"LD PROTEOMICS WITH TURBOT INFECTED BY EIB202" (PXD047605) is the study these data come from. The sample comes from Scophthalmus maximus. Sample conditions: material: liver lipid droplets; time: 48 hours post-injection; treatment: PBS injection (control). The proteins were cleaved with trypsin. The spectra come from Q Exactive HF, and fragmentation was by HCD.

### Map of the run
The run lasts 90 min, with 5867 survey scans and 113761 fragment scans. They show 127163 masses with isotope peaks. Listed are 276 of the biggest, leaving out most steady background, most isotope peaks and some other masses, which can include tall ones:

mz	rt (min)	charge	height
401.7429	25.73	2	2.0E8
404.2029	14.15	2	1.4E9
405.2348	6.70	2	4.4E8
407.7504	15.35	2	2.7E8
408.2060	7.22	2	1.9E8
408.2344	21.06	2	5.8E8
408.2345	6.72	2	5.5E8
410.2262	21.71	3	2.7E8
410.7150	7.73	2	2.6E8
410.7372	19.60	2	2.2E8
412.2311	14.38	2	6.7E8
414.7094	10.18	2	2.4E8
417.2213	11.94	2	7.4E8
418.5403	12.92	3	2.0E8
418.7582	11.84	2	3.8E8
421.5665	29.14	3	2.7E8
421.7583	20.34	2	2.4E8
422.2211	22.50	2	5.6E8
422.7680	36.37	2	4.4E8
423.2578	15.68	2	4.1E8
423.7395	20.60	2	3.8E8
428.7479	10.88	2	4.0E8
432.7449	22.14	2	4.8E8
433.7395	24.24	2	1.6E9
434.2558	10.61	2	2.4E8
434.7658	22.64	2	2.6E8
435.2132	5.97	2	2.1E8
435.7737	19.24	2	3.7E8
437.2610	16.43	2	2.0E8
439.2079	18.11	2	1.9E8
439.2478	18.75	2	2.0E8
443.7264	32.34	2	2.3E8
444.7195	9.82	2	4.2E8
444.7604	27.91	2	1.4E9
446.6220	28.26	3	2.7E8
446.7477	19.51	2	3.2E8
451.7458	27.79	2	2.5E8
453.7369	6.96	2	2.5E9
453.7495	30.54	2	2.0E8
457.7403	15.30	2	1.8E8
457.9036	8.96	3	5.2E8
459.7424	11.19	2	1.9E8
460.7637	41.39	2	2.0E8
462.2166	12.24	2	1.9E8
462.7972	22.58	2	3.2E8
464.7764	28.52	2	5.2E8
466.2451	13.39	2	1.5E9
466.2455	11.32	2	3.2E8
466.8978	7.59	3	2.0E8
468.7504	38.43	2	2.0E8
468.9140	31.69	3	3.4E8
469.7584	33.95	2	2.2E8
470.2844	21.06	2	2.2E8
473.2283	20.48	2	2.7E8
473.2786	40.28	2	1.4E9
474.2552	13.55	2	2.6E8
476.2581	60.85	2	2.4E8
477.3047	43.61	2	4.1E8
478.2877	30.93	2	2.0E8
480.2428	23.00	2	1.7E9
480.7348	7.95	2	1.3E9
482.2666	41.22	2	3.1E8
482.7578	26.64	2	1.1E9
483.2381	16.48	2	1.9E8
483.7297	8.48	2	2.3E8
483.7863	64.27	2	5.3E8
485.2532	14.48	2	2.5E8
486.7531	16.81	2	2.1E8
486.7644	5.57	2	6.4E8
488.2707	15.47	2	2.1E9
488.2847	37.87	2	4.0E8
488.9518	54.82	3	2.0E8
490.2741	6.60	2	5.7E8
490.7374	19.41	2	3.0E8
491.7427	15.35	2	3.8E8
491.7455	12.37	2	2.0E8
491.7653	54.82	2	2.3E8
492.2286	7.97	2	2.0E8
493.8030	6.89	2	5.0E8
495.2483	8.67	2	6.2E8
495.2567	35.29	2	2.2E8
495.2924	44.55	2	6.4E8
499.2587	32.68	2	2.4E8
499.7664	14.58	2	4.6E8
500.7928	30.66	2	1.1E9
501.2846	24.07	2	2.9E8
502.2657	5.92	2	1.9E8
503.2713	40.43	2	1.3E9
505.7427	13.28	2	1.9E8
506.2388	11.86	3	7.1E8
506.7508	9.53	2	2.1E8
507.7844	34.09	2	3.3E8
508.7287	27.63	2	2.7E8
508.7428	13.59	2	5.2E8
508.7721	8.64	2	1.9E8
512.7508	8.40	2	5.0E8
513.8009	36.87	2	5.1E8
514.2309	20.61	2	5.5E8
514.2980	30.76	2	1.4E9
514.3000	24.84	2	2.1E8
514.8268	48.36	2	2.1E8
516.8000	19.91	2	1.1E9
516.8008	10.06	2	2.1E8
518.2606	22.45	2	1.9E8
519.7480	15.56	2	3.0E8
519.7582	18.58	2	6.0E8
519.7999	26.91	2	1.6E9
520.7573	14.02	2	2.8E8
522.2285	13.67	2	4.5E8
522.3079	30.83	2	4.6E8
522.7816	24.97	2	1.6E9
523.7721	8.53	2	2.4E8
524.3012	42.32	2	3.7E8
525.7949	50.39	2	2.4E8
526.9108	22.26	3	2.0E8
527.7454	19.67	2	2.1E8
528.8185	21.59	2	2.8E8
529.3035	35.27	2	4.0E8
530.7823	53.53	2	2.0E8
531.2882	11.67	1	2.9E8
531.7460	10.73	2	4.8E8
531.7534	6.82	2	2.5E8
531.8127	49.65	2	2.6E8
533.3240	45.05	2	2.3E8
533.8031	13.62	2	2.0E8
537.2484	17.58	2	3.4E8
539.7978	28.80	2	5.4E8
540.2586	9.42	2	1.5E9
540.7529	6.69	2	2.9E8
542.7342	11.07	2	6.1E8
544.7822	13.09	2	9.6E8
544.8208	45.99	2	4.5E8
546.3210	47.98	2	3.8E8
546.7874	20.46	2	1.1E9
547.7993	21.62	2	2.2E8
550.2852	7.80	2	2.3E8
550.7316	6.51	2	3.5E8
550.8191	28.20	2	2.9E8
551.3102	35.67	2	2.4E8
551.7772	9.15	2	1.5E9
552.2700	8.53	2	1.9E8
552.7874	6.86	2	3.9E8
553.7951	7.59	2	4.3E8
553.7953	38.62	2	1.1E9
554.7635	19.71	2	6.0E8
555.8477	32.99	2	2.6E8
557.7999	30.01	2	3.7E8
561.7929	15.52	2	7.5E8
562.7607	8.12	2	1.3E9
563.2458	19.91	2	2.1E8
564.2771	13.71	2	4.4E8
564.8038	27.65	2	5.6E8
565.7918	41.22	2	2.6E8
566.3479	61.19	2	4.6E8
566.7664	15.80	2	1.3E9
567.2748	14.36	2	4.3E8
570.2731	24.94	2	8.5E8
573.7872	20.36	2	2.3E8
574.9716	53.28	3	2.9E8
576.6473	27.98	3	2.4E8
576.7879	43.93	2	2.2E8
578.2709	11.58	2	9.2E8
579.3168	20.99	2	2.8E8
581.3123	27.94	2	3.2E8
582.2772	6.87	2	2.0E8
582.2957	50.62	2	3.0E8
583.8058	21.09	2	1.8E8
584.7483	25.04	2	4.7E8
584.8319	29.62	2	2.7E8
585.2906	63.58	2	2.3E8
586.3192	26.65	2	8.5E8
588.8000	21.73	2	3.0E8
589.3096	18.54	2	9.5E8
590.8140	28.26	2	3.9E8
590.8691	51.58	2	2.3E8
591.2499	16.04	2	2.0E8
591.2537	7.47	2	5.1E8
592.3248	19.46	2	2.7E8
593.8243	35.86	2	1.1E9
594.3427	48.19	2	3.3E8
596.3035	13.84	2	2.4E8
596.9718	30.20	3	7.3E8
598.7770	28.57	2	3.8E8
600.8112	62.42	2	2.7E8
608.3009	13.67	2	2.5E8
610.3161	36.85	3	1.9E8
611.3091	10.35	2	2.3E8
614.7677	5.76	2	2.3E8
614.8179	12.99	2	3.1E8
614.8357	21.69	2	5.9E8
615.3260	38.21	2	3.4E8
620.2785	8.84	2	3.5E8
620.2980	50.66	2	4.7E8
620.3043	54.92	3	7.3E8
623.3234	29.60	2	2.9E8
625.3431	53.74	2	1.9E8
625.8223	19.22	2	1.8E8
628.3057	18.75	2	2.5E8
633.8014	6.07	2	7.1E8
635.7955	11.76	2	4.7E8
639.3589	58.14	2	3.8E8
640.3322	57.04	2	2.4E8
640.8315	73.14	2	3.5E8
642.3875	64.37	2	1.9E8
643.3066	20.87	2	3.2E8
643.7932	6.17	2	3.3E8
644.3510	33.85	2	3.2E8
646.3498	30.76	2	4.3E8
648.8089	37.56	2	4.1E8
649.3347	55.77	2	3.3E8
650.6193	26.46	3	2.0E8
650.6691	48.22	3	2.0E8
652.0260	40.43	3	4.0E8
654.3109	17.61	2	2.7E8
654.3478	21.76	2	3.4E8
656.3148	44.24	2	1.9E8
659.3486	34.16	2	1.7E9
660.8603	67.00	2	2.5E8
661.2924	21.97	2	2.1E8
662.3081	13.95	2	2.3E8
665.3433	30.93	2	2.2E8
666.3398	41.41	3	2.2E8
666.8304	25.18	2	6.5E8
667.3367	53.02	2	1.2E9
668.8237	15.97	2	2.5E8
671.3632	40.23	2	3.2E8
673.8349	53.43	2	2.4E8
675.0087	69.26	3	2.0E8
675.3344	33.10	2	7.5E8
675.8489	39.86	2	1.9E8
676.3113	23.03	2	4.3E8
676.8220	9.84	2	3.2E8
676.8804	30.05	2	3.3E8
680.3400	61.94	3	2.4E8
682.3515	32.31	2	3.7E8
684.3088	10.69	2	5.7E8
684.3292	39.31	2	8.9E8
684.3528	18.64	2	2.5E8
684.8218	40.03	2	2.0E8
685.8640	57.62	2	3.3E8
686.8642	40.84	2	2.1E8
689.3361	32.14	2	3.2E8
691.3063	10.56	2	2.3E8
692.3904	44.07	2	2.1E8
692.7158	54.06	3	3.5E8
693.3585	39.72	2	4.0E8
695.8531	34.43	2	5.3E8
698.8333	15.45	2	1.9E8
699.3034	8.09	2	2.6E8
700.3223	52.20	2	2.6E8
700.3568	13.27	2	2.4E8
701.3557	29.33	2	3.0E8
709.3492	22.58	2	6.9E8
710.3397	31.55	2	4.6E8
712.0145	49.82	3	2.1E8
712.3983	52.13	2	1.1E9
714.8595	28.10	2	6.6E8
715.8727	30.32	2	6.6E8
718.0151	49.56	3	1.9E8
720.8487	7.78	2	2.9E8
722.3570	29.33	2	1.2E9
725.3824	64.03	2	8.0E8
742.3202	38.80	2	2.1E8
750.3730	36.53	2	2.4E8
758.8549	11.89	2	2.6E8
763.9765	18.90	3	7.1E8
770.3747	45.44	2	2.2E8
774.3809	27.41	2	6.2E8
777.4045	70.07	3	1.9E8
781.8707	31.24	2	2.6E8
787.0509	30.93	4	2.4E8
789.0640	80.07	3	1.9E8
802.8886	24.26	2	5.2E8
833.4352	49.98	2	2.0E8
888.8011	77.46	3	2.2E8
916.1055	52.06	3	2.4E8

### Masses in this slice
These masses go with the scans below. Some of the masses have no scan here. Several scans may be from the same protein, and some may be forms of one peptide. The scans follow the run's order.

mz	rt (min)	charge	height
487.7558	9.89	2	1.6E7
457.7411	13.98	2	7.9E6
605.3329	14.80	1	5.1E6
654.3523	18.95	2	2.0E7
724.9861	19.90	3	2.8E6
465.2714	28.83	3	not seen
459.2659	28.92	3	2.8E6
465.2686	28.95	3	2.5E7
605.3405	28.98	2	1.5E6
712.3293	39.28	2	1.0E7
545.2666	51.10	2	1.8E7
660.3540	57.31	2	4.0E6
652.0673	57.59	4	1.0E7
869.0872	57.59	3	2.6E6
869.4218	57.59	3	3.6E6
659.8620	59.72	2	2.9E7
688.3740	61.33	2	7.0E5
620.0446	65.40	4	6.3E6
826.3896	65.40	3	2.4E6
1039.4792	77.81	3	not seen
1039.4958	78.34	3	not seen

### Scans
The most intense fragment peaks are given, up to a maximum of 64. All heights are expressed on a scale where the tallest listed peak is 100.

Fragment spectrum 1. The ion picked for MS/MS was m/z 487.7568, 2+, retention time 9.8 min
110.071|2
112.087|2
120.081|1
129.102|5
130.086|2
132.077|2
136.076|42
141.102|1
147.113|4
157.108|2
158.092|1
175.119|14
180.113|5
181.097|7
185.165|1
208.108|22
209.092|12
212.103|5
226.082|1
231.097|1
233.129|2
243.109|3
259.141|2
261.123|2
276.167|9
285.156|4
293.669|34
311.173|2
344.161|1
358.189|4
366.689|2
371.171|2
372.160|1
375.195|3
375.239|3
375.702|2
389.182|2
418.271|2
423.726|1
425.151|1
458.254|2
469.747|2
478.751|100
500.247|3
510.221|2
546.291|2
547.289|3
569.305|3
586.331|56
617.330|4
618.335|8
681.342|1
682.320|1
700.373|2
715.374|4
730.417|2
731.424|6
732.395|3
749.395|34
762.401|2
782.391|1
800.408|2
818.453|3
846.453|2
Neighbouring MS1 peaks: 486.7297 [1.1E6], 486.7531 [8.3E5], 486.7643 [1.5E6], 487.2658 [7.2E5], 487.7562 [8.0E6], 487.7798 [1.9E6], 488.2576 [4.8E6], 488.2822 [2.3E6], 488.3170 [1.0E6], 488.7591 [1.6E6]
Fragment assignments: 478.751 precursor-H2O++ | 586.331 y5 | 136.076 imm. Y | 749.395 y6 | 293.669 y5++ | 208.108 b2-H2O | 175.119 y1 | 209.092 b2-NH3 | 276.167 y2 | 212.103 PN internal | 285.156 y5-NH3++ | 569.305 y5-NH3 | 375.239 y3 | 366.689 y6-NH3++ | 233.129 PY-CO internal | 112.087 imm. R-NH3 | 259.141 y2-NH3 | 261.123 PY internal | 389.182 b3 | 846.453 y7 | 157.108 y1-H2O | 371.171 b3-H2O | 311.173 PNV internal | 158.092 y1-NH3 | 372.160 b3-NH3 | 423.726 y7++ | 681.342 b6-H2O | 782.391 b7-H2O | 682.320 b6-NH3
Assignment: QPYPNVTR
Probability correct: 99%
Protein: DNA-directed RNA polymerase II subunit RPB7 (SMAX5B_002485, A0A2U9C782)

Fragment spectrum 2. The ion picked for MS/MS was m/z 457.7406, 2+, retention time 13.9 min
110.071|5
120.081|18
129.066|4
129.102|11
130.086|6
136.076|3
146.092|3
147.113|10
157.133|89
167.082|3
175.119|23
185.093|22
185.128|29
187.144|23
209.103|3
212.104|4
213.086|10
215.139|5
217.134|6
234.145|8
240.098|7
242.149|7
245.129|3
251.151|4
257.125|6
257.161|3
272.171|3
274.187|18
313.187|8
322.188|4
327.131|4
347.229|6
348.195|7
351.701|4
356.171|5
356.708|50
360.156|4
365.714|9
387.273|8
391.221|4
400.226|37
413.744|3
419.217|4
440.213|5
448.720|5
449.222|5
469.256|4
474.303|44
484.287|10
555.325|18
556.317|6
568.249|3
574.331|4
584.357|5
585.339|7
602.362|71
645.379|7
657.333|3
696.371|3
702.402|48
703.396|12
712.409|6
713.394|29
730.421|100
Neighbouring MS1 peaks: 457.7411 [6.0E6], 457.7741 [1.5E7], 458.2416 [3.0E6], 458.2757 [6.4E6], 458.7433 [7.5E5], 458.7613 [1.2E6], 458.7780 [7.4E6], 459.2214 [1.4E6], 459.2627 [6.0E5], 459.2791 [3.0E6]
Fragment assignments: 400.226 y7++ | 185.093 a2 | 120.081 imm. F | 555.325 y5 | 129.102 y1-H2O | 484.287 y4 | 213.086 b2 | 147.113 y1 | 234.145 y2 | 347.229 y3 | 130.086 y1-NH3 | 110.071 imm. H | 449.222 precursor-NH3++ | 356.171 FAH internal | 351.701 y6++ | 360.156 b3 | 322.188 AHL internal | 469.256 FAHL internal | 391.221 y7-H2O++ | 568.249 b5
Assignment: DPFAHLSK
Probability correct: 99%
Protein: DNA-directed RNA polymerase II subunit RPB7 (SMAX5B_002485, A0A2U9C782)
Looks chimeric with: ALQQSLVR, 2+, precursor 457.77. Ions: 175.119 y1 | 185.128 b2 | 274.187 y2 | 313.187 b3 | 387.273 y3 | 474.303 y4 | 602.362 y5 | 730.421 y6

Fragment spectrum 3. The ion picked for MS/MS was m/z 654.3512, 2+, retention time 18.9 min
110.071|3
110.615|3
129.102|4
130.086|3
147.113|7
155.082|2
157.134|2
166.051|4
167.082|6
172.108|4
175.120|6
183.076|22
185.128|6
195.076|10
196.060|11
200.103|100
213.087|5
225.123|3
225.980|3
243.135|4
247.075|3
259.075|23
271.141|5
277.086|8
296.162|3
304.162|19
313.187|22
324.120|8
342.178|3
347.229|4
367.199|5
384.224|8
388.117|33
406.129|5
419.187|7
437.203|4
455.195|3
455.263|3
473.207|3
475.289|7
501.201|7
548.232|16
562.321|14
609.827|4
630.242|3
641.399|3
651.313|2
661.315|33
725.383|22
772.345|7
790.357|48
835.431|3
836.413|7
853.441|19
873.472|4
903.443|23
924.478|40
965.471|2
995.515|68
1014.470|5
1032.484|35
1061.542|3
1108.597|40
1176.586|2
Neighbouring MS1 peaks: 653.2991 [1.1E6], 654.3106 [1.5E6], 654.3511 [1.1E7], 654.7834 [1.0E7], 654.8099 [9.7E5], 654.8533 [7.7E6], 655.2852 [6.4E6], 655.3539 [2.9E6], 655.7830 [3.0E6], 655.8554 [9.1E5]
Fragment assignments: 200.103 b2 | 995.515 y10 | 1108.597 y11 | 924.478 y9 | 313.187 b3 | 183.076 b2-NH3 | 725.383 y7 | 853.441 y8 | 562.321 y6 | 384.224 b4 | 836.413 y8-NH3 | 147.113 y1 | 475.289 y5 | 185.128 IA internal | 367.199 b4-NH3 | 271.141 AAQ internal | 347.229 y3 | 609.827 y12-H2O++ | 129.102 y1-H2O | 172.108 a2 | 296.162 b3-NH3 | 455.263 b5 | 835.431 y8-H2O | 130.086 y1-NH3 | 157.134 IA-CO internal
Assignment: AQIAAQYSGASLK
Probability correct: 99%
Protein: DNA-directed RNA polymerase II subunit RPB7 (SMAX5B_002485, A0A2U9C782)
Looks chimeric with: EM(+15.99)ELELEDER, 2+, precursor 654.78. Ions: 175.120 y1 | 277.086 b2 | 304.162 y2 | 406.129 b3 | 419.187 y3 | 548.232 y4 | 661.315 y5 | 790.357 y6 | 903.443 y7 | 1032.484 y8

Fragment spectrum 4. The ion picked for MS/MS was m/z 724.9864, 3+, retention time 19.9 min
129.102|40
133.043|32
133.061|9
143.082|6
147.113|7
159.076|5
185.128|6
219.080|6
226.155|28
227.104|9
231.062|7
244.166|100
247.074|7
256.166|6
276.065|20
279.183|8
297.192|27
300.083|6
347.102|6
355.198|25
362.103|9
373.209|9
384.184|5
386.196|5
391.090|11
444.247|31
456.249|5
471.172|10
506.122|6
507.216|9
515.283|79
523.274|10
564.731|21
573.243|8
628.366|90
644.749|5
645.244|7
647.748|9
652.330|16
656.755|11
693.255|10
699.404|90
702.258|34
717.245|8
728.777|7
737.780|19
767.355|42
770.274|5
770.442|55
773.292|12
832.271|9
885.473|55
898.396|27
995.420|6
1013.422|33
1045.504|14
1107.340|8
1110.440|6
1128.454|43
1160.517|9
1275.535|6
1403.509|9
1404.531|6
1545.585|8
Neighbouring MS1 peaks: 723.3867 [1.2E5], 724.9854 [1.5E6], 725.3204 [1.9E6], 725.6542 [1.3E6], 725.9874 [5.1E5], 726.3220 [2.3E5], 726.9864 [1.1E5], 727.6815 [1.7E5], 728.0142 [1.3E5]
Fragment assignments: 244.166 y2 | 699.404 y7 | 628.366 y6 | 515.283 y5 | 885.473 y9 | 770.442 y8 | 1128.454 b10 | 767.355 b7 | 129.102 y1-H2O | 702.258 b12++ | 1013.422 b9 | 133.043 imm. C(cam) | 444.247 y4 | 226.155 b2 | 898.396 b8 | 297.192 b3 | 355.198 y3-H2O | 564.731 b10++ | 276.065 DC(+57.02) internal | 737.780 b13++ | 652.330 b6 | 1045.504 y10 | 773.292 b14++ | 391.090 DDC(+57.02) internal | 471.172 PEED internal | 693.255 b12-H2O++ | 1160.517 y11 | 227.104 PE internal | 1403.509 b12 | 507.216 b9++ | 373.209 y3 | 362.103 DMD internal | 279.183 b3-H2O | 717.245 PEEDMD internal | 1545.585 b14 | 247.074 DM internal | 147.113 y1 | 728.777 b13-H2O++ | 231.062 DD internal | 256.166 AAL internal | 347.102 C(+57.02)DA internal | 185.128 AL internal | 143.082 AA internal | 219.080 DM-CO internal | 995.420 b9-H2O | 506.122 DDC(+57.02)D internal | 1110.440 b10-H2O | 644.749 b11++ | 384.184 b7++
Assignment: KPAPEEDMDDC(+57.02)DAALAAEPK
Probability correct: 98%
Protein: DNA-directed RNA polymerase II subunit RPB7 (SMAX5B_002485, A0A2U9C782)

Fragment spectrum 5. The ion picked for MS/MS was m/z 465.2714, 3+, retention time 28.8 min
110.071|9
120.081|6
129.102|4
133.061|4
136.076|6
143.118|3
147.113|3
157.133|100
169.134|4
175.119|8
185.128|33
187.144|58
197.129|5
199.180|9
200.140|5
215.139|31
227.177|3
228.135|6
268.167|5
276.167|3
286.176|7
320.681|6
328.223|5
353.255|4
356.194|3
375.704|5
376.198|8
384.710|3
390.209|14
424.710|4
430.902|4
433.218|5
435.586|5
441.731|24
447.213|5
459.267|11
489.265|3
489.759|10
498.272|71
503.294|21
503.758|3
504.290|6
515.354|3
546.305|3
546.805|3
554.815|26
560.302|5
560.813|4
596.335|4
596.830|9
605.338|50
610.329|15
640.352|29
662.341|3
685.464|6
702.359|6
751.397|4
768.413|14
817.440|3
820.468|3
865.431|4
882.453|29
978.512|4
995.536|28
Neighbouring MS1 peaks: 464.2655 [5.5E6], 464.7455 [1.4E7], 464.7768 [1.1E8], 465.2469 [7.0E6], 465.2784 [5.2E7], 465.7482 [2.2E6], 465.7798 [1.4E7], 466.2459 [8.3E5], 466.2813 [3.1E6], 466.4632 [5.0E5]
Fragment assignments: 157.133 a2 | 498.272 y8++ | 187.144 LT-CO internal | 605.338 y10++ | 185.128 b2 | 215.139 LT internal | 640.352 y5 | 882.453 y7 | 995.536 y8 | 554.815 y9++ | 441.731 y7++ | 503.294 y4 | 390.209 y3 | 768.413 y6 | 459.267 precursor-H2O+++ | 489.759 y8-NH3++ | 110.071 imm. H | 596.830 y10-NH3++ | 199.180 IL-CO internal | 376.198 y6-NH3++ | 175.119 y1 | 286.176 b3 | 228.135 LN internal | 320.681 y5++ | 375.704 y6-H2O++ | 433.218 y7-NH3++ | 197.129 LT-H2O internal | 268.167 b3-H2O | 200.140 LN-CO internal | 328.223 LTI internal | 596.335 y10-H2O++ | 978.512 y8-NH3 | 865.431 y7-NH3 | 384.710 y6++ | 227.177 IL internal | 356.194 LNQ internal | 489.265 y8-H2O++ | 276.167 y2 | 546.805 y9-NH3++ 13C | 546.305 y9-NH3++
Assignment: ALTILNQHLNTR
Probability correct: 90%
Protein: DNA-directed RNA polymerase II subunit RPB7 (SMAX5B_002485, A0A2U9C782)

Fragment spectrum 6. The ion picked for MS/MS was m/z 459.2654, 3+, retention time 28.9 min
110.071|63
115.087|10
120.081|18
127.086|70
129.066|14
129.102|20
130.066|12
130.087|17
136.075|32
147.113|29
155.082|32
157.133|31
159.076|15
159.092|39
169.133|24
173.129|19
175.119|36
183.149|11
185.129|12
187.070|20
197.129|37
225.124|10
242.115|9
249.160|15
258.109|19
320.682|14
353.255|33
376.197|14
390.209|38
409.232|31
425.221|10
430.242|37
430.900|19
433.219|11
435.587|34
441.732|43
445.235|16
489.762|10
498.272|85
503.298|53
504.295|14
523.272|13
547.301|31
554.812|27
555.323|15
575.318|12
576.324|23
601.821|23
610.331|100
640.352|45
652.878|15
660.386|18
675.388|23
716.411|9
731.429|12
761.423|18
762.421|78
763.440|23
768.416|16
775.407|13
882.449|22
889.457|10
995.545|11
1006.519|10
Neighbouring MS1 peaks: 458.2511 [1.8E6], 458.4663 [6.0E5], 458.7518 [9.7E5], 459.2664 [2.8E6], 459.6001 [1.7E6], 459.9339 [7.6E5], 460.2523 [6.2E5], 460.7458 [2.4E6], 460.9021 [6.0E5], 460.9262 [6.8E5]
Against scan 5, this peptide measures about 18.02 Da lighter. Recurring here: scan 5's y5, y5++, y6, y7, y7++, y8, y8++ and y9++.
Fragment assignments: 498.272 y8++ | 110.071 imm. H | 503.298 y4 | 640.352 y5 | 441.732 y7++ | 390.209 y3 | 175.119 y1 | 435.587 y11+++ | 157.133 a2 | 554.812 y9++ | 882.449 y7 | 768.416 y6 | 652.878 y11++ | 376.197 y6-NH3++ | 320.682 y5++ | 185.129 b2 | 433.219 y7-NH3++ | 995.545 y8 | 489.762 y8-NH3++
Assignment: ALT(-18.01)ILNQHLNTR
Probability correct: 90%
Protein: DNA-directed RNA polymerase II subunit RPB7 (SMAX5B_002485, A0A2U9C782)

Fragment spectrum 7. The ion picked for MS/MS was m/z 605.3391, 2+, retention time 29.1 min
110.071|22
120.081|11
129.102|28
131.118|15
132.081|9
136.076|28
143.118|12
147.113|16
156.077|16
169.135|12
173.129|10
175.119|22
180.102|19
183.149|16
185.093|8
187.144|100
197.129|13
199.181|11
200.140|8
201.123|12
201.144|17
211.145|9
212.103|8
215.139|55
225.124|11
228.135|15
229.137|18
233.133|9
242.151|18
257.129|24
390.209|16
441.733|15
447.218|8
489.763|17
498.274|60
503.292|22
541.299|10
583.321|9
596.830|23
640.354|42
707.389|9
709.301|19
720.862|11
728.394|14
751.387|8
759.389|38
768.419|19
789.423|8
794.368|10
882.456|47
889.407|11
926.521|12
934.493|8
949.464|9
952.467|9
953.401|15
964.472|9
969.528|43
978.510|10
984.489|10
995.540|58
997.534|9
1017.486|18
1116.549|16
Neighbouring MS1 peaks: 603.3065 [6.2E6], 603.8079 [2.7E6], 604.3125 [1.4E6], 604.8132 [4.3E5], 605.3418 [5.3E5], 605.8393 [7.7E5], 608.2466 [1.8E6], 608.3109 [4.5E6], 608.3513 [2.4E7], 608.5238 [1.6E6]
Compared with scan 5, the neutral mass is about 184.13 Da lighter. Recurring here: scan 5's y3, y4, y5, y6, y7, y7++, y8 and y8++.
Fragment assignments: 187.144 a2 | 498.274 y8++ | 995.540 y8 | 215.139 b2 | 882.456 y7 | 640.354 y5 | 596.830 precursor-NH3++ | 175.119 y1 | 110.071 imm. H | 503.292 y4 | 768.419 y6 | 489.763 y8-NH3++ | 390.209 y3 | 228.135 LN internal | 441.733 y7++ | 197.129 b2-H2O | 978.510 y8-NH3 | 707.389 b6 | 200.140 LN-CO internal | 751.387 y6-NH3
Assignment: TILNQHLNTR
Probability correct: 99%
Protein: DNA-directed RNA polymerase II subunit RPB7 (SMAX5B_002485, A0A2U9C782)

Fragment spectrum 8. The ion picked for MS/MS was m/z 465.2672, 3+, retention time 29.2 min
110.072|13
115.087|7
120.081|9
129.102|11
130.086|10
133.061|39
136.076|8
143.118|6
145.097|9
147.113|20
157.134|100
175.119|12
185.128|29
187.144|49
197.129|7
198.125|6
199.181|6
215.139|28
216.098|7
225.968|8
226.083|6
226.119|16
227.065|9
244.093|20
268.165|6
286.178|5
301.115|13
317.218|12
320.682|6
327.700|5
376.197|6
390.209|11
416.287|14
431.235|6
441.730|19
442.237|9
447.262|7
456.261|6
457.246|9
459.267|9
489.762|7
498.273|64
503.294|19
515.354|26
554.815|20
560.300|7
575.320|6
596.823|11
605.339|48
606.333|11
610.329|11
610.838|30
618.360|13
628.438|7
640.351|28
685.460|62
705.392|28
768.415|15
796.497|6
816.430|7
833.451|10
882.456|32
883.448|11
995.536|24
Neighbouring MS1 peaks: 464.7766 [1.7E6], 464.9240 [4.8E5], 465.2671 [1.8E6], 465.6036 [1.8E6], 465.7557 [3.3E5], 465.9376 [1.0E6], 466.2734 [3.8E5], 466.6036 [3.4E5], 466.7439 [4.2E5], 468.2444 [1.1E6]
Same precursor as scan 5 and at about the same time. Recurring here: scan 5's y5++, y6, y7, y7++, y8, y8++, y9++ and y10++.
Fragment assignments: 157.134 a2 | 498.273 y8++ | 187.144 LT-CO internal | 605.339 y10++ | 882.456 y7 | 185.128 b2 | 640.351 y5 | 215.139 LT internal | 995.536 y8 | 554.815 y9++ | 503.294 y4 | 441.730 y7++ | 768.415 y6 | 110.072 imm. H | 175.119 y1 | 596.823 y10-NH3++ | 390.209 y3 | 459.267 precursor-H2O+++ | 489.762 y8-NH3++ | 197.129 LT-H2O internal | 216.098 NT internal | 320.682 y5++ | 268.165 b3-H2O | 376.197 y6-NH3++ | 286.178 b3
Assignment: ALTILNQHLNTR
Probability correct: 99%
Protein: DNA-directed RNA polymerase II subunit RPB7 (SMAX5B_002485, A0A2U9C782)
Looks chimeric with: DQGIVVGIK, 2+, precursor 464.78. Ions: 147.113 y1 | 244.093 b2 | 301.115 b3 | 317.218 y3 | 416.287 y4 | 515.354 y5 | 628.438 y6 | 685.460 y7

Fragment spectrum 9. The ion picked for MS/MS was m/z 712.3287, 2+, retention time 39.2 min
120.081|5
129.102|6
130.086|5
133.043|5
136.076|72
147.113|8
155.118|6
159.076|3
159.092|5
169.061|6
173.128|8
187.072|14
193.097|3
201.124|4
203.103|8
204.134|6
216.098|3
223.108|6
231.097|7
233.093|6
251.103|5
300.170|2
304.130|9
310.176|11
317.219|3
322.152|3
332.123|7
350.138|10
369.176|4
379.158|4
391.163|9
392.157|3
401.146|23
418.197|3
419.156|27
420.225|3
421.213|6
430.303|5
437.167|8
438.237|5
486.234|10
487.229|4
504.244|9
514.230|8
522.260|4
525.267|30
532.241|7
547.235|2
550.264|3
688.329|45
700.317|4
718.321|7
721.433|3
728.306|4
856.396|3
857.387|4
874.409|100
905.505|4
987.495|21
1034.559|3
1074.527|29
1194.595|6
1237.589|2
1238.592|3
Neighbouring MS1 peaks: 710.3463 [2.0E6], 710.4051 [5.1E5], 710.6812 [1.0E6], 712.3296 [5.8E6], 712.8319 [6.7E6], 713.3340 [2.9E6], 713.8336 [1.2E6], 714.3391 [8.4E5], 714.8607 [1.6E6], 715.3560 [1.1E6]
Fragment assignments: 874.409 y6 | 136.076 imm. Y | 688.329 y5 | 525.267 y4 | 1074.527 y8 | 419.156 b4-H2O | 987.495 y7 | 187.072 b2 | 310.176 y2 | 350.138 b3 | 147.113 y1 | 173.128 SI-CO internal | 437.167 b4 | 532.241 b5-H2O | 718.321 b6-H2O | 332.123 b3-H2O | 169.061 b2-H2O | 223.108 YS-CO internal | 233.093 YS-H2O internal | 129.102 y1-H2O | 421.213 y3-NH3 | 159.092 imm. W | 438.237 y3 | 251.103 YS internal | 130.086 y1-NH3 | 857.387 y6-NH3 | 201.124 SI internal | 420.225 y3-H2O | 216.098 SQ internal | 856.396 y6-H2O | 550.264 YSIW internal | 159.076 a2 | 1238.592 y9 13C | 300.170 IW internal | 1237.589 y9
Assignment: EGYSIWYSQYK
Probability correct: 99%
Protein: DNA-directed RNA polymerase II subunit RPB7 (SMAX5B_002485, A0A2U9C782)

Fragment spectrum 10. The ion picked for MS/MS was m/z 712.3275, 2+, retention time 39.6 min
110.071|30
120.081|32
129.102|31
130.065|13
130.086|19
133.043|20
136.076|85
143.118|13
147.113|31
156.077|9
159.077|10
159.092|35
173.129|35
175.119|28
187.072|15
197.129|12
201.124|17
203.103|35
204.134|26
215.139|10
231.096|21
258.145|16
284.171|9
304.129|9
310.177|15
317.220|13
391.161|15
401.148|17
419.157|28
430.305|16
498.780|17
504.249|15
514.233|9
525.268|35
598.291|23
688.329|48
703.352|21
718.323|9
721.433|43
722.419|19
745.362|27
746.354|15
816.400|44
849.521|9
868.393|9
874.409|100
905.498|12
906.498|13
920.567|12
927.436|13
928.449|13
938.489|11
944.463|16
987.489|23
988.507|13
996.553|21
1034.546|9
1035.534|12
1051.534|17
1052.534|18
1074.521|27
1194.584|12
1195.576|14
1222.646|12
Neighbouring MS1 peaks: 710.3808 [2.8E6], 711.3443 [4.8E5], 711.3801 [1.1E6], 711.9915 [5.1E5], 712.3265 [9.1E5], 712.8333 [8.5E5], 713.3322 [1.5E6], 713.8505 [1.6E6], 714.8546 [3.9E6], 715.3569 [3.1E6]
The same precursor as scan 9 and at about the same time. Recurring here: scan 9's b2, y1, y2, y4, y5, y6, y7 and y8.
Fragment assignments: 874.409 y6 | 136.076 imm. Y | 688.329 y5 | 159.092 imm. W | 525.268 y4 | 147.113 y1 | 129.102 y1-H2O | 419.157 b4-H2O | 1074.521 y8 | 987.489 y7 | 130.086 y1-NH3 | 187.072 b2 | 310.177 y2 | 159.077 a2 | 718.323 b6-H2O
Assignment: EGYSIWYSQYK
Probability correct: 99%
Protein: DNA-directed RNA polymerase II subunit RPB7 (SMAX5B_002485, A0A2U9C782)

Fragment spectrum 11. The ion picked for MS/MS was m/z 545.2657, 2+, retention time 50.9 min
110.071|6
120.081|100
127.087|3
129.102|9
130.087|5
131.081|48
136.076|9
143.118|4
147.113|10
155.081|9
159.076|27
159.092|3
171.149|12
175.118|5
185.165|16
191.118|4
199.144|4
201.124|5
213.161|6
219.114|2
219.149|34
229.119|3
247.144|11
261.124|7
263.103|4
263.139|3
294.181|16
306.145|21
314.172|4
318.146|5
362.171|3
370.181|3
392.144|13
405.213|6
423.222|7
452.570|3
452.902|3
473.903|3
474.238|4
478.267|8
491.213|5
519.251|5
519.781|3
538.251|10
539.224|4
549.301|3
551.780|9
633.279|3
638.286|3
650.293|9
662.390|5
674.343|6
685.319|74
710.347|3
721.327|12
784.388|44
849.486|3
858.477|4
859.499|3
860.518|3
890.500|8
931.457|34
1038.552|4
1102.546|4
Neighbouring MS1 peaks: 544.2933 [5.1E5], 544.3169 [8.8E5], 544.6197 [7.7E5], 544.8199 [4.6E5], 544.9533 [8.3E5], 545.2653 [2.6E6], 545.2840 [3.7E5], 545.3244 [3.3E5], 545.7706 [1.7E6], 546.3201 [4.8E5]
Fragment assignments: 120.081 imm. F | 685.319 y5 | 131.081 a2 | 784.388 y6 | 219.149 FV-CO internal | 931.457 y7 | 159.076 b2 | 306.145 b3 | 294.181 y2 | 392.144 FDE internal | 247.144 FV internal | 538.251 y4 | 147.113 y1 | 129.102 y1-H2O | 423.222 y3 | 405.213 b4 | 130.087 y1-NH3 | 491.213 VFDE internal | 263.103 FD internal | 191.118 AF-CO internal | 362.171 VFD internal | 219.114 AF internal
Assignment: SAFVFDEFK
Probability correct: 99%
Protein: DNA-directed RNA polymerase II subunit RPB7 (SMAX5B_002485, A0A2U9C782)

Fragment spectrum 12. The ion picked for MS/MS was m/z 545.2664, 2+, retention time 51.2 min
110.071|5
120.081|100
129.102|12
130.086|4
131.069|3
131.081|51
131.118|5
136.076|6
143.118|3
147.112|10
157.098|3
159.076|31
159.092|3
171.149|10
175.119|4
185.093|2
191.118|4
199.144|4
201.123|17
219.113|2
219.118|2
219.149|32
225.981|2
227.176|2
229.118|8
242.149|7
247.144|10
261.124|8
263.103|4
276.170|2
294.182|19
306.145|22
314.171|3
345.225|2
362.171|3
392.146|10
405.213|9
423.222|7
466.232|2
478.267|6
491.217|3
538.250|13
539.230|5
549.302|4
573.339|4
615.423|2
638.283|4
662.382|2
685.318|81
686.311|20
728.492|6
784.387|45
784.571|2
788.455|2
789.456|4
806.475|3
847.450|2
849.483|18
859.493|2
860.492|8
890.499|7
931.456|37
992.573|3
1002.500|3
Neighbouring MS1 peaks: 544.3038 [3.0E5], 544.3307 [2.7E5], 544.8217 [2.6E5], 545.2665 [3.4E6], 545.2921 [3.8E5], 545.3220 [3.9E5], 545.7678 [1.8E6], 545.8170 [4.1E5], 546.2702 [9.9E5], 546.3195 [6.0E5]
Same precursor as scan 11 and at about the same time. Shared peaks include scan 11's b4, y1, y2, y3, y4, y5, y6 and y7.
Fragment assignments: 120.081 imm. F | 685.318 y5 | 131.081 a2 | 784.387 y6 | 931.456 y7 | 219.149 FV-CO internal | 159.076 b2 | 306.145 b3 | 294.182 y2 | 538.250 y4 | 129.102 y1-H2O | 392.146 FDE internal | 247.144 FV internal | 147.112 y1 | 405.213 b4 | 423.222 y3 | 130.086 y1-NH3 | 263.103 FD internal | 191.118 AF-CO internal | 362.171 VFD internal | 1002.500 y8 | 276.170 y2-H2O | 219.113 AF internal | 466.232 y7++
Assignment: SAFVFDEFK
Probability correct: 99%
Protein: DNA-directed RNA polymerase II subunit RPB7 (SMAX5B_002485, A0A2U9C782)

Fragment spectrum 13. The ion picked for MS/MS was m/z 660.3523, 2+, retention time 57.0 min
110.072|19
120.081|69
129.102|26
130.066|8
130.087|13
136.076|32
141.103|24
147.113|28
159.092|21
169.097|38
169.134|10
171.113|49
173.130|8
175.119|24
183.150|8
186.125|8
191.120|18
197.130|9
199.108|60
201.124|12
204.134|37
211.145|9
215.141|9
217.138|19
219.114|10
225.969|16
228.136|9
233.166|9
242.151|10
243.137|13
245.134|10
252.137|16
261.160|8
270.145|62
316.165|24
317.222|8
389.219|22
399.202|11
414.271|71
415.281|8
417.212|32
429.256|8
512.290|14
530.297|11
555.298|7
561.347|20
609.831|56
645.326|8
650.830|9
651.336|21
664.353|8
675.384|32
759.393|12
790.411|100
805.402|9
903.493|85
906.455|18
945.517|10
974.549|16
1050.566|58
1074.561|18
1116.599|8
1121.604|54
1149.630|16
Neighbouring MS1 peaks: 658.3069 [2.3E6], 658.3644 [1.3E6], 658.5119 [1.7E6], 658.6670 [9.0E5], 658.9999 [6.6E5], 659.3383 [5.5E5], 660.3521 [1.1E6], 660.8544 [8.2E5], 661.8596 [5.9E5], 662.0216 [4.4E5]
Fragment assignments: 790.411 y7 | 903.493 y8 | 414.271 y4 | 120.081 imm. F | 270.145 b3 | 199.108 b2 | 1050.566 y9 | 609.831 y11++ | 1121.604 y10 | 171.113 a2 | 169.097 PA internal | 204.134 y2 | 675.384 y6 | 417.212 b4 | 147.113 y1 | 129.102 y1-H2O | 141.103 PA-CO internal | 316.165 PAF internal | 389.219 a4 | 191.120 AF-CO internal | 252.137 b3-H2O | 512.290 b5-H2O | 130.087 y1-NH3 | 399.202 b4-H2O | 530.297 b5 | 219.114 AF internal | 242.151 a3 | 211.145 PL internal | 233.166 FL-CO internal | 645.326 b6 | 183.150 PL-CO internal | 261.160 FL internal | 186.125 y2-H2O | 317.222 y3
Assignment: TPAFLN(+0.98)NFPLGK
Probability correct: 98%
Protein: DNA-directed RNA polymerase II subunit RPB7 (SMAX5B_002485, A0A2U9C782)

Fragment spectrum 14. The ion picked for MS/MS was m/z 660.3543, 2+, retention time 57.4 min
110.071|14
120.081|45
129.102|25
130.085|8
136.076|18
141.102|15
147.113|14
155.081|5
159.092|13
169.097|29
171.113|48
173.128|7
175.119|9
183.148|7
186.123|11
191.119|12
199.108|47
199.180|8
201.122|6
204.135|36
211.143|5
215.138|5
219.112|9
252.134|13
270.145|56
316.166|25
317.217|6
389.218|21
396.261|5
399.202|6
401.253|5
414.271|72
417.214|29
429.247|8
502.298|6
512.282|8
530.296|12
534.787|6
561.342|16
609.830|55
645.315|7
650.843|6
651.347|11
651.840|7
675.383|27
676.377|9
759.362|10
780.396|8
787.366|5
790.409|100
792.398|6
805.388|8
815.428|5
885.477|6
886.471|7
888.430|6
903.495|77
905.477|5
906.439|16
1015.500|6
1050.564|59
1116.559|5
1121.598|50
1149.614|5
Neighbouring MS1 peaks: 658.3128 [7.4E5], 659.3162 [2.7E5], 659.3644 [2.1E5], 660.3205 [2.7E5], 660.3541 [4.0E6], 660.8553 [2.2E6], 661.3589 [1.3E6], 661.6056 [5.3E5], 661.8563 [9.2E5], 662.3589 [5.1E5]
Same precursor as scan 13 and at about the same time. Shared peaks include scan 13's y3, y4, y6, y7, y8, y9, y10 and y11++.
Fragment assignments: 790.409 y7 | 903.495 y8 | 414.271 y4 | 1050.564 y9 | 270.145 b3 | 609.830 y11++ | 1121.598 y10 | 171.113 a2 | 199.108 b2 | 120.081 imm. F | 204.135 y2 | 169.097 PA internal | 417.214 b4 | 675.383 y6 | 129.102 y1-H2O | 316.166 PAF internal | 389.218 a4 | 906.439 b8 | 561.342 y5 | 141.102 PA-CO internal | 147.113 y1 | 252.134 b3-H2O | 191.119 AF-CO internal | 530.296 b5 | 186.123 y2-H2O | 651.347 precursor-H2O++ | 759.362 b7 | 219.112 AF internal | 429.247 PAFL internal | 512.282 b5-H2O | 130.085 y1-NH3 | 886.471 y8-NH3 | 183.148 PL-CO internal | 651.840 precursor-NH3++ | 317.217 y3 | 888.430 b8-H2O | 399.202 b4-H2O | 396.261 y4-H2O | 211.143 PL internal
Assignment: TPAFLN(+0.98)NFPLGK
Probability correct: 90%
Not ruled out: TPAFLNN(+0.98)FPLGK [10%]
Protein: DNA-directed RNA polymerase II subunit RPB7 (SMAX5B_002485, A0A2U9C782)

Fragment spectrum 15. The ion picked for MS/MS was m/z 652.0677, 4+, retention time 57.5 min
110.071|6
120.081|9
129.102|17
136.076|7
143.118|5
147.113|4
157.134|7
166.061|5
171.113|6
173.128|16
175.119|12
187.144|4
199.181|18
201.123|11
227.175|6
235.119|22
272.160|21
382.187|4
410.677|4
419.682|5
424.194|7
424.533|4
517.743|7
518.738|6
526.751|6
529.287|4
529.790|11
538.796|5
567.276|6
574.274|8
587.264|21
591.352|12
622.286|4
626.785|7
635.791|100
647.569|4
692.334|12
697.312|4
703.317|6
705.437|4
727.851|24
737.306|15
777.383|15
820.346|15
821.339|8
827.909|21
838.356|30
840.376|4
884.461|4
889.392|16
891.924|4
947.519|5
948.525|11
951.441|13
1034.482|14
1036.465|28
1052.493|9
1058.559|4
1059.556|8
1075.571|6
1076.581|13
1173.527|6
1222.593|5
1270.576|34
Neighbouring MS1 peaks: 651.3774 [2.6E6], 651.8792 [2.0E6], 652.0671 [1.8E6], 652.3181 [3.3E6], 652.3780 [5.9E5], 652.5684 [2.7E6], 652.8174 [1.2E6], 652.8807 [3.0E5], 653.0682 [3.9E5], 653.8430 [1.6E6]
Fragment assignments: 635.791 y9++ | 1270.576 y9 | 838.356 b7 | 1036.465 y7 | 727.851 y11++ | 235.119 PH internal | 272.160 TVA internal | 587.264 y8++ | 827.909 y13++ | 173.128 TV-CO internal | 889.392 y6 | 820.346 b7-H2O | 777.383 y12++ | 737.306 b6 | 1034.482 b9-H2O | 951.441 b8 | 175.119 y1 | 692.334 y10++ | 201.123 TV internal | 1052.493 b9 | 120.081 imm. F | 821.339 b7-NH3 | 574.274 y4 | 517.743 b9-H2O++ | 136.076 imm. Y | 424.194 y9+++ | 626.785 y9-H2O++ | 518.738 y7++ | 110.071 imm. H | 1173.527 y8 | 567.276 b10-H2O++ | 526.751 b9++ | 171.113 VA internal | 703.317 y5 | 1222.593 b11 | 143.118 VA-CO internal | 419.682 b7++ | 884.461 y14++ | 622.286 b5 | 697.312 PHFWE internal | 647.569 precursor-H2O++++ | 382.187 PHF internal | 410.677 b7-H2O++
Assignment: KYSNEDTLTVAIPHFWEHFDR
Probability correct: 99%
Protein: DNA-directed RNA polymerase II subunit RPB7 (SMAX5B_002485, A0A2U9C782)

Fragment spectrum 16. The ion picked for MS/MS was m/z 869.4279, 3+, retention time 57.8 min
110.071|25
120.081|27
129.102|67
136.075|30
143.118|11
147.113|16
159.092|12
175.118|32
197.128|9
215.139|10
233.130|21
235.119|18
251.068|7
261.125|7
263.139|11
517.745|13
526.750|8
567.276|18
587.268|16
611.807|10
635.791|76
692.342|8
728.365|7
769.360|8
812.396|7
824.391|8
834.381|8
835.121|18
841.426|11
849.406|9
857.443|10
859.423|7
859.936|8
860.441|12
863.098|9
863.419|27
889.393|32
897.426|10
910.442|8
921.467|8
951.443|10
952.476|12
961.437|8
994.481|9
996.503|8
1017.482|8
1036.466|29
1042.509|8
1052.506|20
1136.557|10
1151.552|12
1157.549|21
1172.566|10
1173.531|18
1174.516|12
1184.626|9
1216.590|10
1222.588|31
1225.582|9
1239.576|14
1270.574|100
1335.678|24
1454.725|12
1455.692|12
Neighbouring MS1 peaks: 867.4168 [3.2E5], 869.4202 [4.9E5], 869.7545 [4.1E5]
Fragment assignments: 1270.574 y9 | 635.791 y9++ | 889.393 y6 | 175.118 y1 | 1222.588 b11 | 136.075 imm. Y | 1036.466 y7 | 863.419 precursor-NH3+++ | 120.081 imm. F | 110.071 imm. H | 1335.678 b12 | 1157.549 y19++ | 1052.506 b9 | 235.119 PH internal | 1173.531 y8 | 567.276 b10-H2O++ | 587.268 y8++ | 517.745 b9-H2O++ | 1151.552 b10 | 1454.725 y11 | 159.092 imm. W | 215.139 TL internal | 611.807 b11++ | 951.443 b8 | 197.128 TL-H2O internal | 863.098 precursor-H2O+++ | 526.750 b9++ | 692.342 y10++
Assignment: KYSNEDTLTVAIPHFWEHFDR at M+1
Probability correct: 90%
Protein: DNA-directed RNA polymerase II subunit RPB7 (SMAX5B_002485, A0A2U9C782)

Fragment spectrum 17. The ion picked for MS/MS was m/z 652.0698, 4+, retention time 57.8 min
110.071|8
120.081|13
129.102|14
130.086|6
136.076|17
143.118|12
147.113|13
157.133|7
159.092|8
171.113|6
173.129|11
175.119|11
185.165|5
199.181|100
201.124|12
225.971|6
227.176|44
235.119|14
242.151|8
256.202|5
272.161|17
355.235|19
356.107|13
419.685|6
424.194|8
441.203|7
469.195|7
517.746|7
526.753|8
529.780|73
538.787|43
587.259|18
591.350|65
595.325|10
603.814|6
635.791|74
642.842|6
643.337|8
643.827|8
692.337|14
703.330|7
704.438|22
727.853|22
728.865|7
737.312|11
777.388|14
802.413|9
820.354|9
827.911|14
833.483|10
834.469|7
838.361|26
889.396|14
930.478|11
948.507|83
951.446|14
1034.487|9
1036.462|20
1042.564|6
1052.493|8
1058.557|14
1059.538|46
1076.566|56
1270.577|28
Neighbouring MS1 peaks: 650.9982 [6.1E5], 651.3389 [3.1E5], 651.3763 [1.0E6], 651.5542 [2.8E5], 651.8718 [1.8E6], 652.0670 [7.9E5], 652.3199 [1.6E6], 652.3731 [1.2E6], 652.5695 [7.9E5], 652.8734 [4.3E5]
The same precursor as scan 15 and at about the same time. The peaks in common include that scan's y8++, y9, y9++, y9+++, y10++, y11++, y12++ and y13++.
Fragment assignments: 635.791 y9++ | 1270.577 y9 | 838.361 b7 | 727.853 y11++ | 1036.462 y7 | 587.259 y8++ | 272.161 TVA internal | 136.076 imm. Y | 951.446 b8 | 889.396 y6 | 827.911 y13++ | 777.388 y12++ | 692.337 y10++ | 120.081 imm. F | 175.119 y1 | 737.312 b6 | 1034.487 b9-H2O | 820.354 b7-H2O | 159.092 imm. W | 1052.493 b9 | 110.071 imm. H | 526.753 b9++ | 424.194 y9+++ | 517.746 b9-H2O++ | 419.685 b7++
Assignment: KYSNEDTLTVAIPHFWEHFDR
Probability correct: 99%
Protein: DNA-directed RNA polymerase II subunit RPB7 (SMAX5B_002485, A0A2U9C782)
Looks chimeric with: LIQNELPSFLK, 2+, precursor 651.38. Ions: 147.113 y1 | 227.176 b2 | 355.235 b3 | 591.350 y5 | 704.438 y6 | 833.483 y7 | 1042.564 b9

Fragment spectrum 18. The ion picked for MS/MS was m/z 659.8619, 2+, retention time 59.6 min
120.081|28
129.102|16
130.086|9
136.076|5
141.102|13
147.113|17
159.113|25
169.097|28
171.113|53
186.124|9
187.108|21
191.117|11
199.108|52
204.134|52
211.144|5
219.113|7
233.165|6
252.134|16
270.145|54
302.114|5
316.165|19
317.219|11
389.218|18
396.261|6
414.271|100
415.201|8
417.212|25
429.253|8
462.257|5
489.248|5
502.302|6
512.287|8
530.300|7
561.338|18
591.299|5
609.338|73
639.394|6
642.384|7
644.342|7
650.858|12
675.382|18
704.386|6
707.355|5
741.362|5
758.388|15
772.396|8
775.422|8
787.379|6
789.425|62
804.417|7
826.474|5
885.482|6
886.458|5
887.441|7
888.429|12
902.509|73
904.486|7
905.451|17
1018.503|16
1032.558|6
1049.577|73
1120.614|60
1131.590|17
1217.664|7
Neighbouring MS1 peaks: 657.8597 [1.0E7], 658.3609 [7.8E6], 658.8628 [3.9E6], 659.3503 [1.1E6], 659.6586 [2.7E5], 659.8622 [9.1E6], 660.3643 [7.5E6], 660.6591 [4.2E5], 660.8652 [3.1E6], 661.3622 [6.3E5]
Compared with scan 13, this peptide measures about 0.98 Da lighter. Recurring here: scan 13's b3, b4, b5, y1, y2, y3, y4 and y6. Shifted by that mass: scan 13's b6 to 644.342, y7 to 789.425, y8 to 902.509, y9 to 1049.577, y10 to 1120.614.
Fragment assignments: 414.271 y4 | 609.338 y11++ | 902.509 y8 | 1049.577 y9 | 789.425 y7 | 1120.614 y10 | 270.145 b3 | 171.113 a2 | 199.108 b2 | 204.134 y2 | 169.097 PA internal | 120.081 imm. F | 417.212 b4 | 187.108 y2-NH3 | 316.165 PAF internal | 675.382 y6 | 561.338 y5 | 389.218 a4 | 905.451 b8 | 147.113 y1 | 252.134 b3-H2O | 129.102 y1-H2O | 758.388 b7 | 141.102 PA-CO internal | 650.858 precursor-H2O++ | 888.429 b8-NH3 | 317.219 y3 | 191.117 AF-CO internal | 186.124 y2-H2O | 130.086 y1-NH3 | 429.253 PAFL internal | 512.287 b5-H2O | 772.396 y7-NH3 | 530.300 b5 | 644.342 b6 | 887.441 b8-H2O | 219.113 AF internal | 1217.664 y11 | 885.482 y8-NH3 | 396.261 y4-H2O | 502.302 a5 | 1032.558 y9-NH3 | 741.362 b7-NH3 | 211.144 PL internal | 489.248 FLNN internal
Assignment: TPAFLNNFPLGK
Probability correct: 99%
Protein: DNA-directed RNA polymerase II subunit RPB7 (SMAX5B_002485, A0A2U9C782)

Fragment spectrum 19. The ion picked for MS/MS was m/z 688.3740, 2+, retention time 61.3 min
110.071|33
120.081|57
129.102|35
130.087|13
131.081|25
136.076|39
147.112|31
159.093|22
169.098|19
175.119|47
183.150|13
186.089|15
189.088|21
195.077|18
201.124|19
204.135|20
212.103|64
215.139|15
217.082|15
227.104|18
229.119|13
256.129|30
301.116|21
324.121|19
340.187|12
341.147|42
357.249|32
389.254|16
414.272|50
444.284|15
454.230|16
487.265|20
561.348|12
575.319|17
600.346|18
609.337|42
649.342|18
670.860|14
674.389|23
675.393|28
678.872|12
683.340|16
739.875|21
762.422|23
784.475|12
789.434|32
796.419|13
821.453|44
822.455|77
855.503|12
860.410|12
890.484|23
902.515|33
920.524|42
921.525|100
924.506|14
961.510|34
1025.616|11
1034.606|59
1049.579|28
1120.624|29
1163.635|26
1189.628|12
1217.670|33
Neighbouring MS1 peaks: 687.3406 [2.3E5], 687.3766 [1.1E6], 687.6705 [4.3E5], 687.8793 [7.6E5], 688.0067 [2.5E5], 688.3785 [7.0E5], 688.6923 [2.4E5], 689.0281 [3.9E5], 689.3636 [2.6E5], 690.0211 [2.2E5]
Against scan 18, this peptide measures about 57.02 Da heavier. The peaks in common include scan 18's y5, y6, y7, y8, y9, y10, y11 and y11++. Shifted by that mass: scan 18's b2 to 256.129.
Fragment assignments: 120.081 imm. F | 414.272 y4 | 609.337 y11++ | 129.102 y1-H2O | 1217.670 y11 | 902.515 y8 | 789.434 y7 | 147.112 y1 | 256.129 b2 | 1120.624 y10 | 1049.579 y9 | 675.393 y6 | 131.081 a1 | 204.135 y2 | 683.340 b6-H2O | 130.087 y1-NH3 | 561.348 y5
Assignment: (+57.02)-TPAFLNNFPLGK
Probability correct: 80%
Protein: DNA-directed RNA polymerase II subunit RPB7 (SMAX5B_002485, A0A2U9C782), if the peptide is right

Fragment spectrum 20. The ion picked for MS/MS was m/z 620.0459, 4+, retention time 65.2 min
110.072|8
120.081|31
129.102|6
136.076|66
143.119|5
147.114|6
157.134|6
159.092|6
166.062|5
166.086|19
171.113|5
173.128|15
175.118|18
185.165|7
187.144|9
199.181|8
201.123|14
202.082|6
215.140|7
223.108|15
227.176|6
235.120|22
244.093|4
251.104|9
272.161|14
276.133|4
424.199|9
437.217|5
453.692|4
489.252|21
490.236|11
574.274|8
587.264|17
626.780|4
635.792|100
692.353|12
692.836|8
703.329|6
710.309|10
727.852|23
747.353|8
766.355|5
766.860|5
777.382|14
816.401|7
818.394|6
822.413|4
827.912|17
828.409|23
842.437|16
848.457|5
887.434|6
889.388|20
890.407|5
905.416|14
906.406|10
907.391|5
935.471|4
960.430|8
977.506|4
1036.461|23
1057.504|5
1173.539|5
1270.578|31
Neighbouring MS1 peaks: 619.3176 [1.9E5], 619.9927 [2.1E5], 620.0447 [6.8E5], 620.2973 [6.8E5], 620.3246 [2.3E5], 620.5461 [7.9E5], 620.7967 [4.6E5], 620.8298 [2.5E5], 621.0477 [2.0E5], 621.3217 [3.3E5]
Relative to scan 15, the neutral mass is about 128.09 Da lighter. Shared peaks include that scan's y8, y8++, y9, y9++, y9+++, y11++, y12++ and y13++.
Fragment assignments: 635.792 y9++ | 136.076 imm. Y | 120.081 imm. F | 1270.578 y9 | 727.852 y11++ | 828.409 y13++ 13C | 1036.461 y7 | 235.120 PH internal | 889.388 y6 | 175.118 y1 | 827.912 y13++ | 587.264 y8++ | 173.128 TV-CO internal | 223.108 a2 | 777.382 y12++ | 201.123 TV internal | 272.161 TVA internal | 187.144 TL-CO internal | 424.199 y9+++ | 251.104 b2 | 574.274 y4 | 110.072 imm. H | 215.140 TL internal | 159.092 imm. W | 703.329 y5 | 202.082 SN internal | 437.217 y3 | 1173.539 y8 | 143.119 VA-CO internal | 171.113 VA internal | 244.093 NE internal | 626.780 y9-H2O++
Assignment: YSNEDTLTVAIPHFWEHFDR
Probability correct: 99%
Protein: DNA-directed RNA polymerase II subunit RPB7 (SMAX5B_002485, A0A2U9C782)

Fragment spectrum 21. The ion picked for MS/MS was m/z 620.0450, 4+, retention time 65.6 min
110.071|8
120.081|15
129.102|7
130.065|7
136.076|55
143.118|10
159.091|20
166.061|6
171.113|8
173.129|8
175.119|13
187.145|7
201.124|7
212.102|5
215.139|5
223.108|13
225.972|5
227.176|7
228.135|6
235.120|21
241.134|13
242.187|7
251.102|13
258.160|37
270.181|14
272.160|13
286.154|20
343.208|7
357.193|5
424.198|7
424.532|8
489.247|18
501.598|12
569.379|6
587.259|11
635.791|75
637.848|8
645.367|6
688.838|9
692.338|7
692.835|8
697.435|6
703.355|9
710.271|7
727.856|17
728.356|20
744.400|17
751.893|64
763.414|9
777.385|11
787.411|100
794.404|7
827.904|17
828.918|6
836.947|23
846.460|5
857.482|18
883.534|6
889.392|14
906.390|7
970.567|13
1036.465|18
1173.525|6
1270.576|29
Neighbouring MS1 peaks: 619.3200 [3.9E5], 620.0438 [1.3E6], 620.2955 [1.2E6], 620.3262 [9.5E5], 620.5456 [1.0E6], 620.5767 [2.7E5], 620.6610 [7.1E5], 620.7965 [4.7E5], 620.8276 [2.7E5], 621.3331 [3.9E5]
Same precursor as scan 20 and at about the same time. The peaks in common include that scan's y8, y8++, y9, y9++, y9+++, y11++, y12++ and y13++.
Fragment assignments: 635.791 y9++ | 136.076 imm. Y | 1270.576 y9 | 728.356 y11++ 13C | 159.091 imm. W | 1036.465 y7 | 827.904 y13++ | 727.856 y11++ | 120.081 imm. F | 889.392 y6 | 251.102 b2 | 175.119 y1 | 223.108 a2 | 272.160 TVA internal | 777.385 y12++ | 587.259 y8++ | 424.532 y9+++ 13C | 110.071 imm. H | 692.835 y10++ 13C | 424.198 y9+++ | 692.338 y10++ | 906.390 b8-H2O | 710.271 b6 | 1173.525 y8
Assignment: YSNEDTLTVAIPHFWEHFDR
Probability correct: 99%
Protein: DNA-directed RNA polymerase II subunit RPB7 (SMAX5B_002485, A0A2U9C782)

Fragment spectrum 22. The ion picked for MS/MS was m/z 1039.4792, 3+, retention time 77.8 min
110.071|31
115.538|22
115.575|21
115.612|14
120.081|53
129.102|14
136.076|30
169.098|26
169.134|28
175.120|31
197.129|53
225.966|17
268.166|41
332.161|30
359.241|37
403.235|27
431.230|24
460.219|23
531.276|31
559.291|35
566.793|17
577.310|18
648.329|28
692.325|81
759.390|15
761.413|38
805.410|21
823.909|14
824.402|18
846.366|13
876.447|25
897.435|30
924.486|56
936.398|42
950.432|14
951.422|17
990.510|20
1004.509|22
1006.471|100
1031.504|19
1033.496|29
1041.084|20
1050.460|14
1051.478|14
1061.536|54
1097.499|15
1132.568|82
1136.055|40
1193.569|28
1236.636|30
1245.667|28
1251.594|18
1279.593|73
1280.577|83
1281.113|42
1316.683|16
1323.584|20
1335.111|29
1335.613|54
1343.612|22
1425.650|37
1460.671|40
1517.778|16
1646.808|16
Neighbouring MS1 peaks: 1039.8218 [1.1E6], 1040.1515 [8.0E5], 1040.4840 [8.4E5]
Fragment assignments: 1006.471 y27+++ | 1132.568 y10 | 1279.593 y23++ | 924.486 y8 | 1061.536 y9 | 1335.613 y24-NH3++ 13C | 197.129 b2 | 120.081 imm. F | 268.166 b3 | 1460.671 y26++ | 1136.055 y20++ | 761.413 y7 | 359.241 y3 | 559.291 b5 | 175.120 y1 | 531.276 y9++ | 110.071 imm. H | 136.076 imm. Y | 332.161 PAY internal | 897.435 y16++ | 1335.111 y24-NH3++ | 1033.496 precursor-H2O+++ | 1193.569 y21++ | 169.134 a2 | 648.329 y6 | 1245.667 y11 | 403.235 a4 | 169.098 PA internal | 431.230 b4 | 460.219 PAYQ internal | 1343.612 y24++ | 1323.584 b12 | 566.793 y10++ | 1517.778 y14 | 1646.808 y15 | 1316.683 y12 | 759.390 y14++ | 950.432 y25+++ | 823.909 y15++ | 1050.460 b10 | 846.366 b8
Assignment: VPAYQGDDGFC(+57.02)LFESNAIAHYLSSDALR
Probability correct: 85%
Protein: DNA-directed RNA polymerase II subunit RPB7 (SMAX5B_002485, A0A2U9C782)

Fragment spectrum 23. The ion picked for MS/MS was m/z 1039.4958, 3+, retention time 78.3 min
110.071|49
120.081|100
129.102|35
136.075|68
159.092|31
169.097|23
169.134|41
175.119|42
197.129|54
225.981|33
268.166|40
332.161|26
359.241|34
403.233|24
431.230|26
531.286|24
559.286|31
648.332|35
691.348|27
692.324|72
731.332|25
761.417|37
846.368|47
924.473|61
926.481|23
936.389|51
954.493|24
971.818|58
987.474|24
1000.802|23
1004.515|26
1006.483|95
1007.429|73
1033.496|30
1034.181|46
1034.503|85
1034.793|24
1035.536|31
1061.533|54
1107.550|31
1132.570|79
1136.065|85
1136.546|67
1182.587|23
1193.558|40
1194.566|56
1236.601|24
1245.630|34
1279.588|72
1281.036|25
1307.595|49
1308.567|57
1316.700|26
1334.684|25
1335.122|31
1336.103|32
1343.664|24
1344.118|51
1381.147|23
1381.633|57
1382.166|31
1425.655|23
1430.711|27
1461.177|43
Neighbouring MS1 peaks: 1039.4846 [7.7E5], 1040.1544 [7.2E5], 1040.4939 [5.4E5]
The same precursor as scan 22. Shared peaks include scan 22's y7, y8, y9, y10, y12, y20++, y21++ and y23++.
Fragment assignments: 120.081 imm. F | 1136.065 y20++ | 1132.570 y10 | 1279.588 y23++ | 136.075 imm. Y | 924.473 y8 | 197.129 b2 | 1061.533 y9 | 110.071 imm. H | 846.368 b8 | 175.119 y1 | 169.134 a2 | 1193.558 y21++ | 268.166 b3 | 761.417 y7 | 648.332 y6 | 359.241 y3 | 1107.550 y19++ | 559.286 b5 | 1335.122 y24-NH3++ | 1033.496 precursor-H2O+++ | 1430.711 y13 | 1316.700 y12 | 332.161 PAY internal | 431.230 b4 | 731.332 b7 | 403.233 a4 | 169.097 PA internal
Assignment: VPAYQGDDGFC(+57.02)LFESNAIAHYLSSDALR
Probability correct: 90%
Protein: DNA-directed RNA polymerase II subunit RPB7 (SMAX5B_002485, A0A2U9C782)

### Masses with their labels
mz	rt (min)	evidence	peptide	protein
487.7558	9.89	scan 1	QPYPNVTR	DNA-directed RNA polymerase II subunit RPB7 (A0A2U9C782)
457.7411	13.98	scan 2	DPFAHLSK	DNA-directed RNA polymerase II subunit RPB7 (A0A2U9C782)
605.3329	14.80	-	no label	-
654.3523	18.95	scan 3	AQIAAQYSGASLK	DNA-directed RNA polymerase II subunit RPB7 (A0A2U9C782)
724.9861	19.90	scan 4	KPAPEEDMDDC(+57.02)DAALAAEPK	DNA-directed RNA polymerase II subunit RPB7 (A0A2U9C782)
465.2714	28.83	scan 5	ALTILNQHLNTR	DNA-directed RNA polymerase II subunit RPB7 (A0A2U9C782)
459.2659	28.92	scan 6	ALT(-18.01)ILNQHLNTR	DNA-directed RNA polymerase II subunit RPB7 (A0A2U9C782)
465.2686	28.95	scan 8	ALTILNQHLNTR	DNA-directed RNA polymerase II subunit RPB7 (A0A2U9C782)
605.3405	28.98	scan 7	TILNQHLNTR	DNA-directed RNA polymerase II subunit RPB7 (A0A2U9C782)
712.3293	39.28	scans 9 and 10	EGYSIWYSQYK	DNA-directed RNA polymerase II subunit RPB7 (A0A2U9C782)
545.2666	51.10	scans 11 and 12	SAFVFDEFK	DNA-directed RNA polymerase II subunit RPB7 (A0A2U9C782)
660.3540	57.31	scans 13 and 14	TPAFLN(+0.98)NFPLGK	DNA-directed RNA polymerase II subunit RPB7 (A0A2U9C782)
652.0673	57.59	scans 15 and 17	KYSNEDTLTVAIPHFWEHFDR	DNA-directed RNA polymerase II subunit RPB7 (A0A2U9C782)
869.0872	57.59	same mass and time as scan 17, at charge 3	KYSNEDTLTVAIPHFWEHFDR	DNA-directed RNA polymerase II subunit RPB7 (A0A2U9C782)
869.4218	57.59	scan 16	KYSNEDTLTVAIPHFWEHFDR at M+1	DNA-directed RNA polymerase II subunit RPB7 (A0A2U9C782)
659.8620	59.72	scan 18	TPAFLNNFPLGK	DNA-directed RNA polymerase II subunit RPB7 (A0A2U9C782)
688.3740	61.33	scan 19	(+57.02)-TPAFLNNFPLGK (uncertain)	DNA-directed RNA polymerase II subunit RPB7 (A0A2U9C782), if the peptide is right
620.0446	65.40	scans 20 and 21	YSNEDTLTVAIPHFWEHFDR	DNA-directed RNA polymerase II subunit RPB7 (A0A2U9C782)
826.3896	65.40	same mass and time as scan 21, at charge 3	YSNEDTLTVAIPHFWEHFDR	DNA-directed RNA polymerase II subunit RPB7 (A0A2U9C782)
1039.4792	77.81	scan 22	VPAYQGDDGFC(+57.02)LFESNAIAHYLSSDALR	DNA-directed RNA polymerase II subunit RPB7 (A0A2U9C782)
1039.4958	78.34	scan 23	VPAYQGDDGFC(+57.02)LFESNAIAHYLSSDALR	DNA-directed RNA polymerase II subunit RPB7 (A0A2U9C782)

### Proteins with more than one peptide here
- Scans 1, 2, 3, 4, 5, 6, 7, 8, 9, 10, 11, 12, 13, 14, 15, 16, 17, 18, 20, 21, 22 and 23: 12 peptides of DNA-directed RNA polymerase II subunit RPB7 (SMAX5B_002485, A0A2U9C782). These scans cover residues 220-232, 248-287, 340-351, 384-391, 458-477, 480-496 and 498-529 of its 639 residues. Scan 19 may belong here too.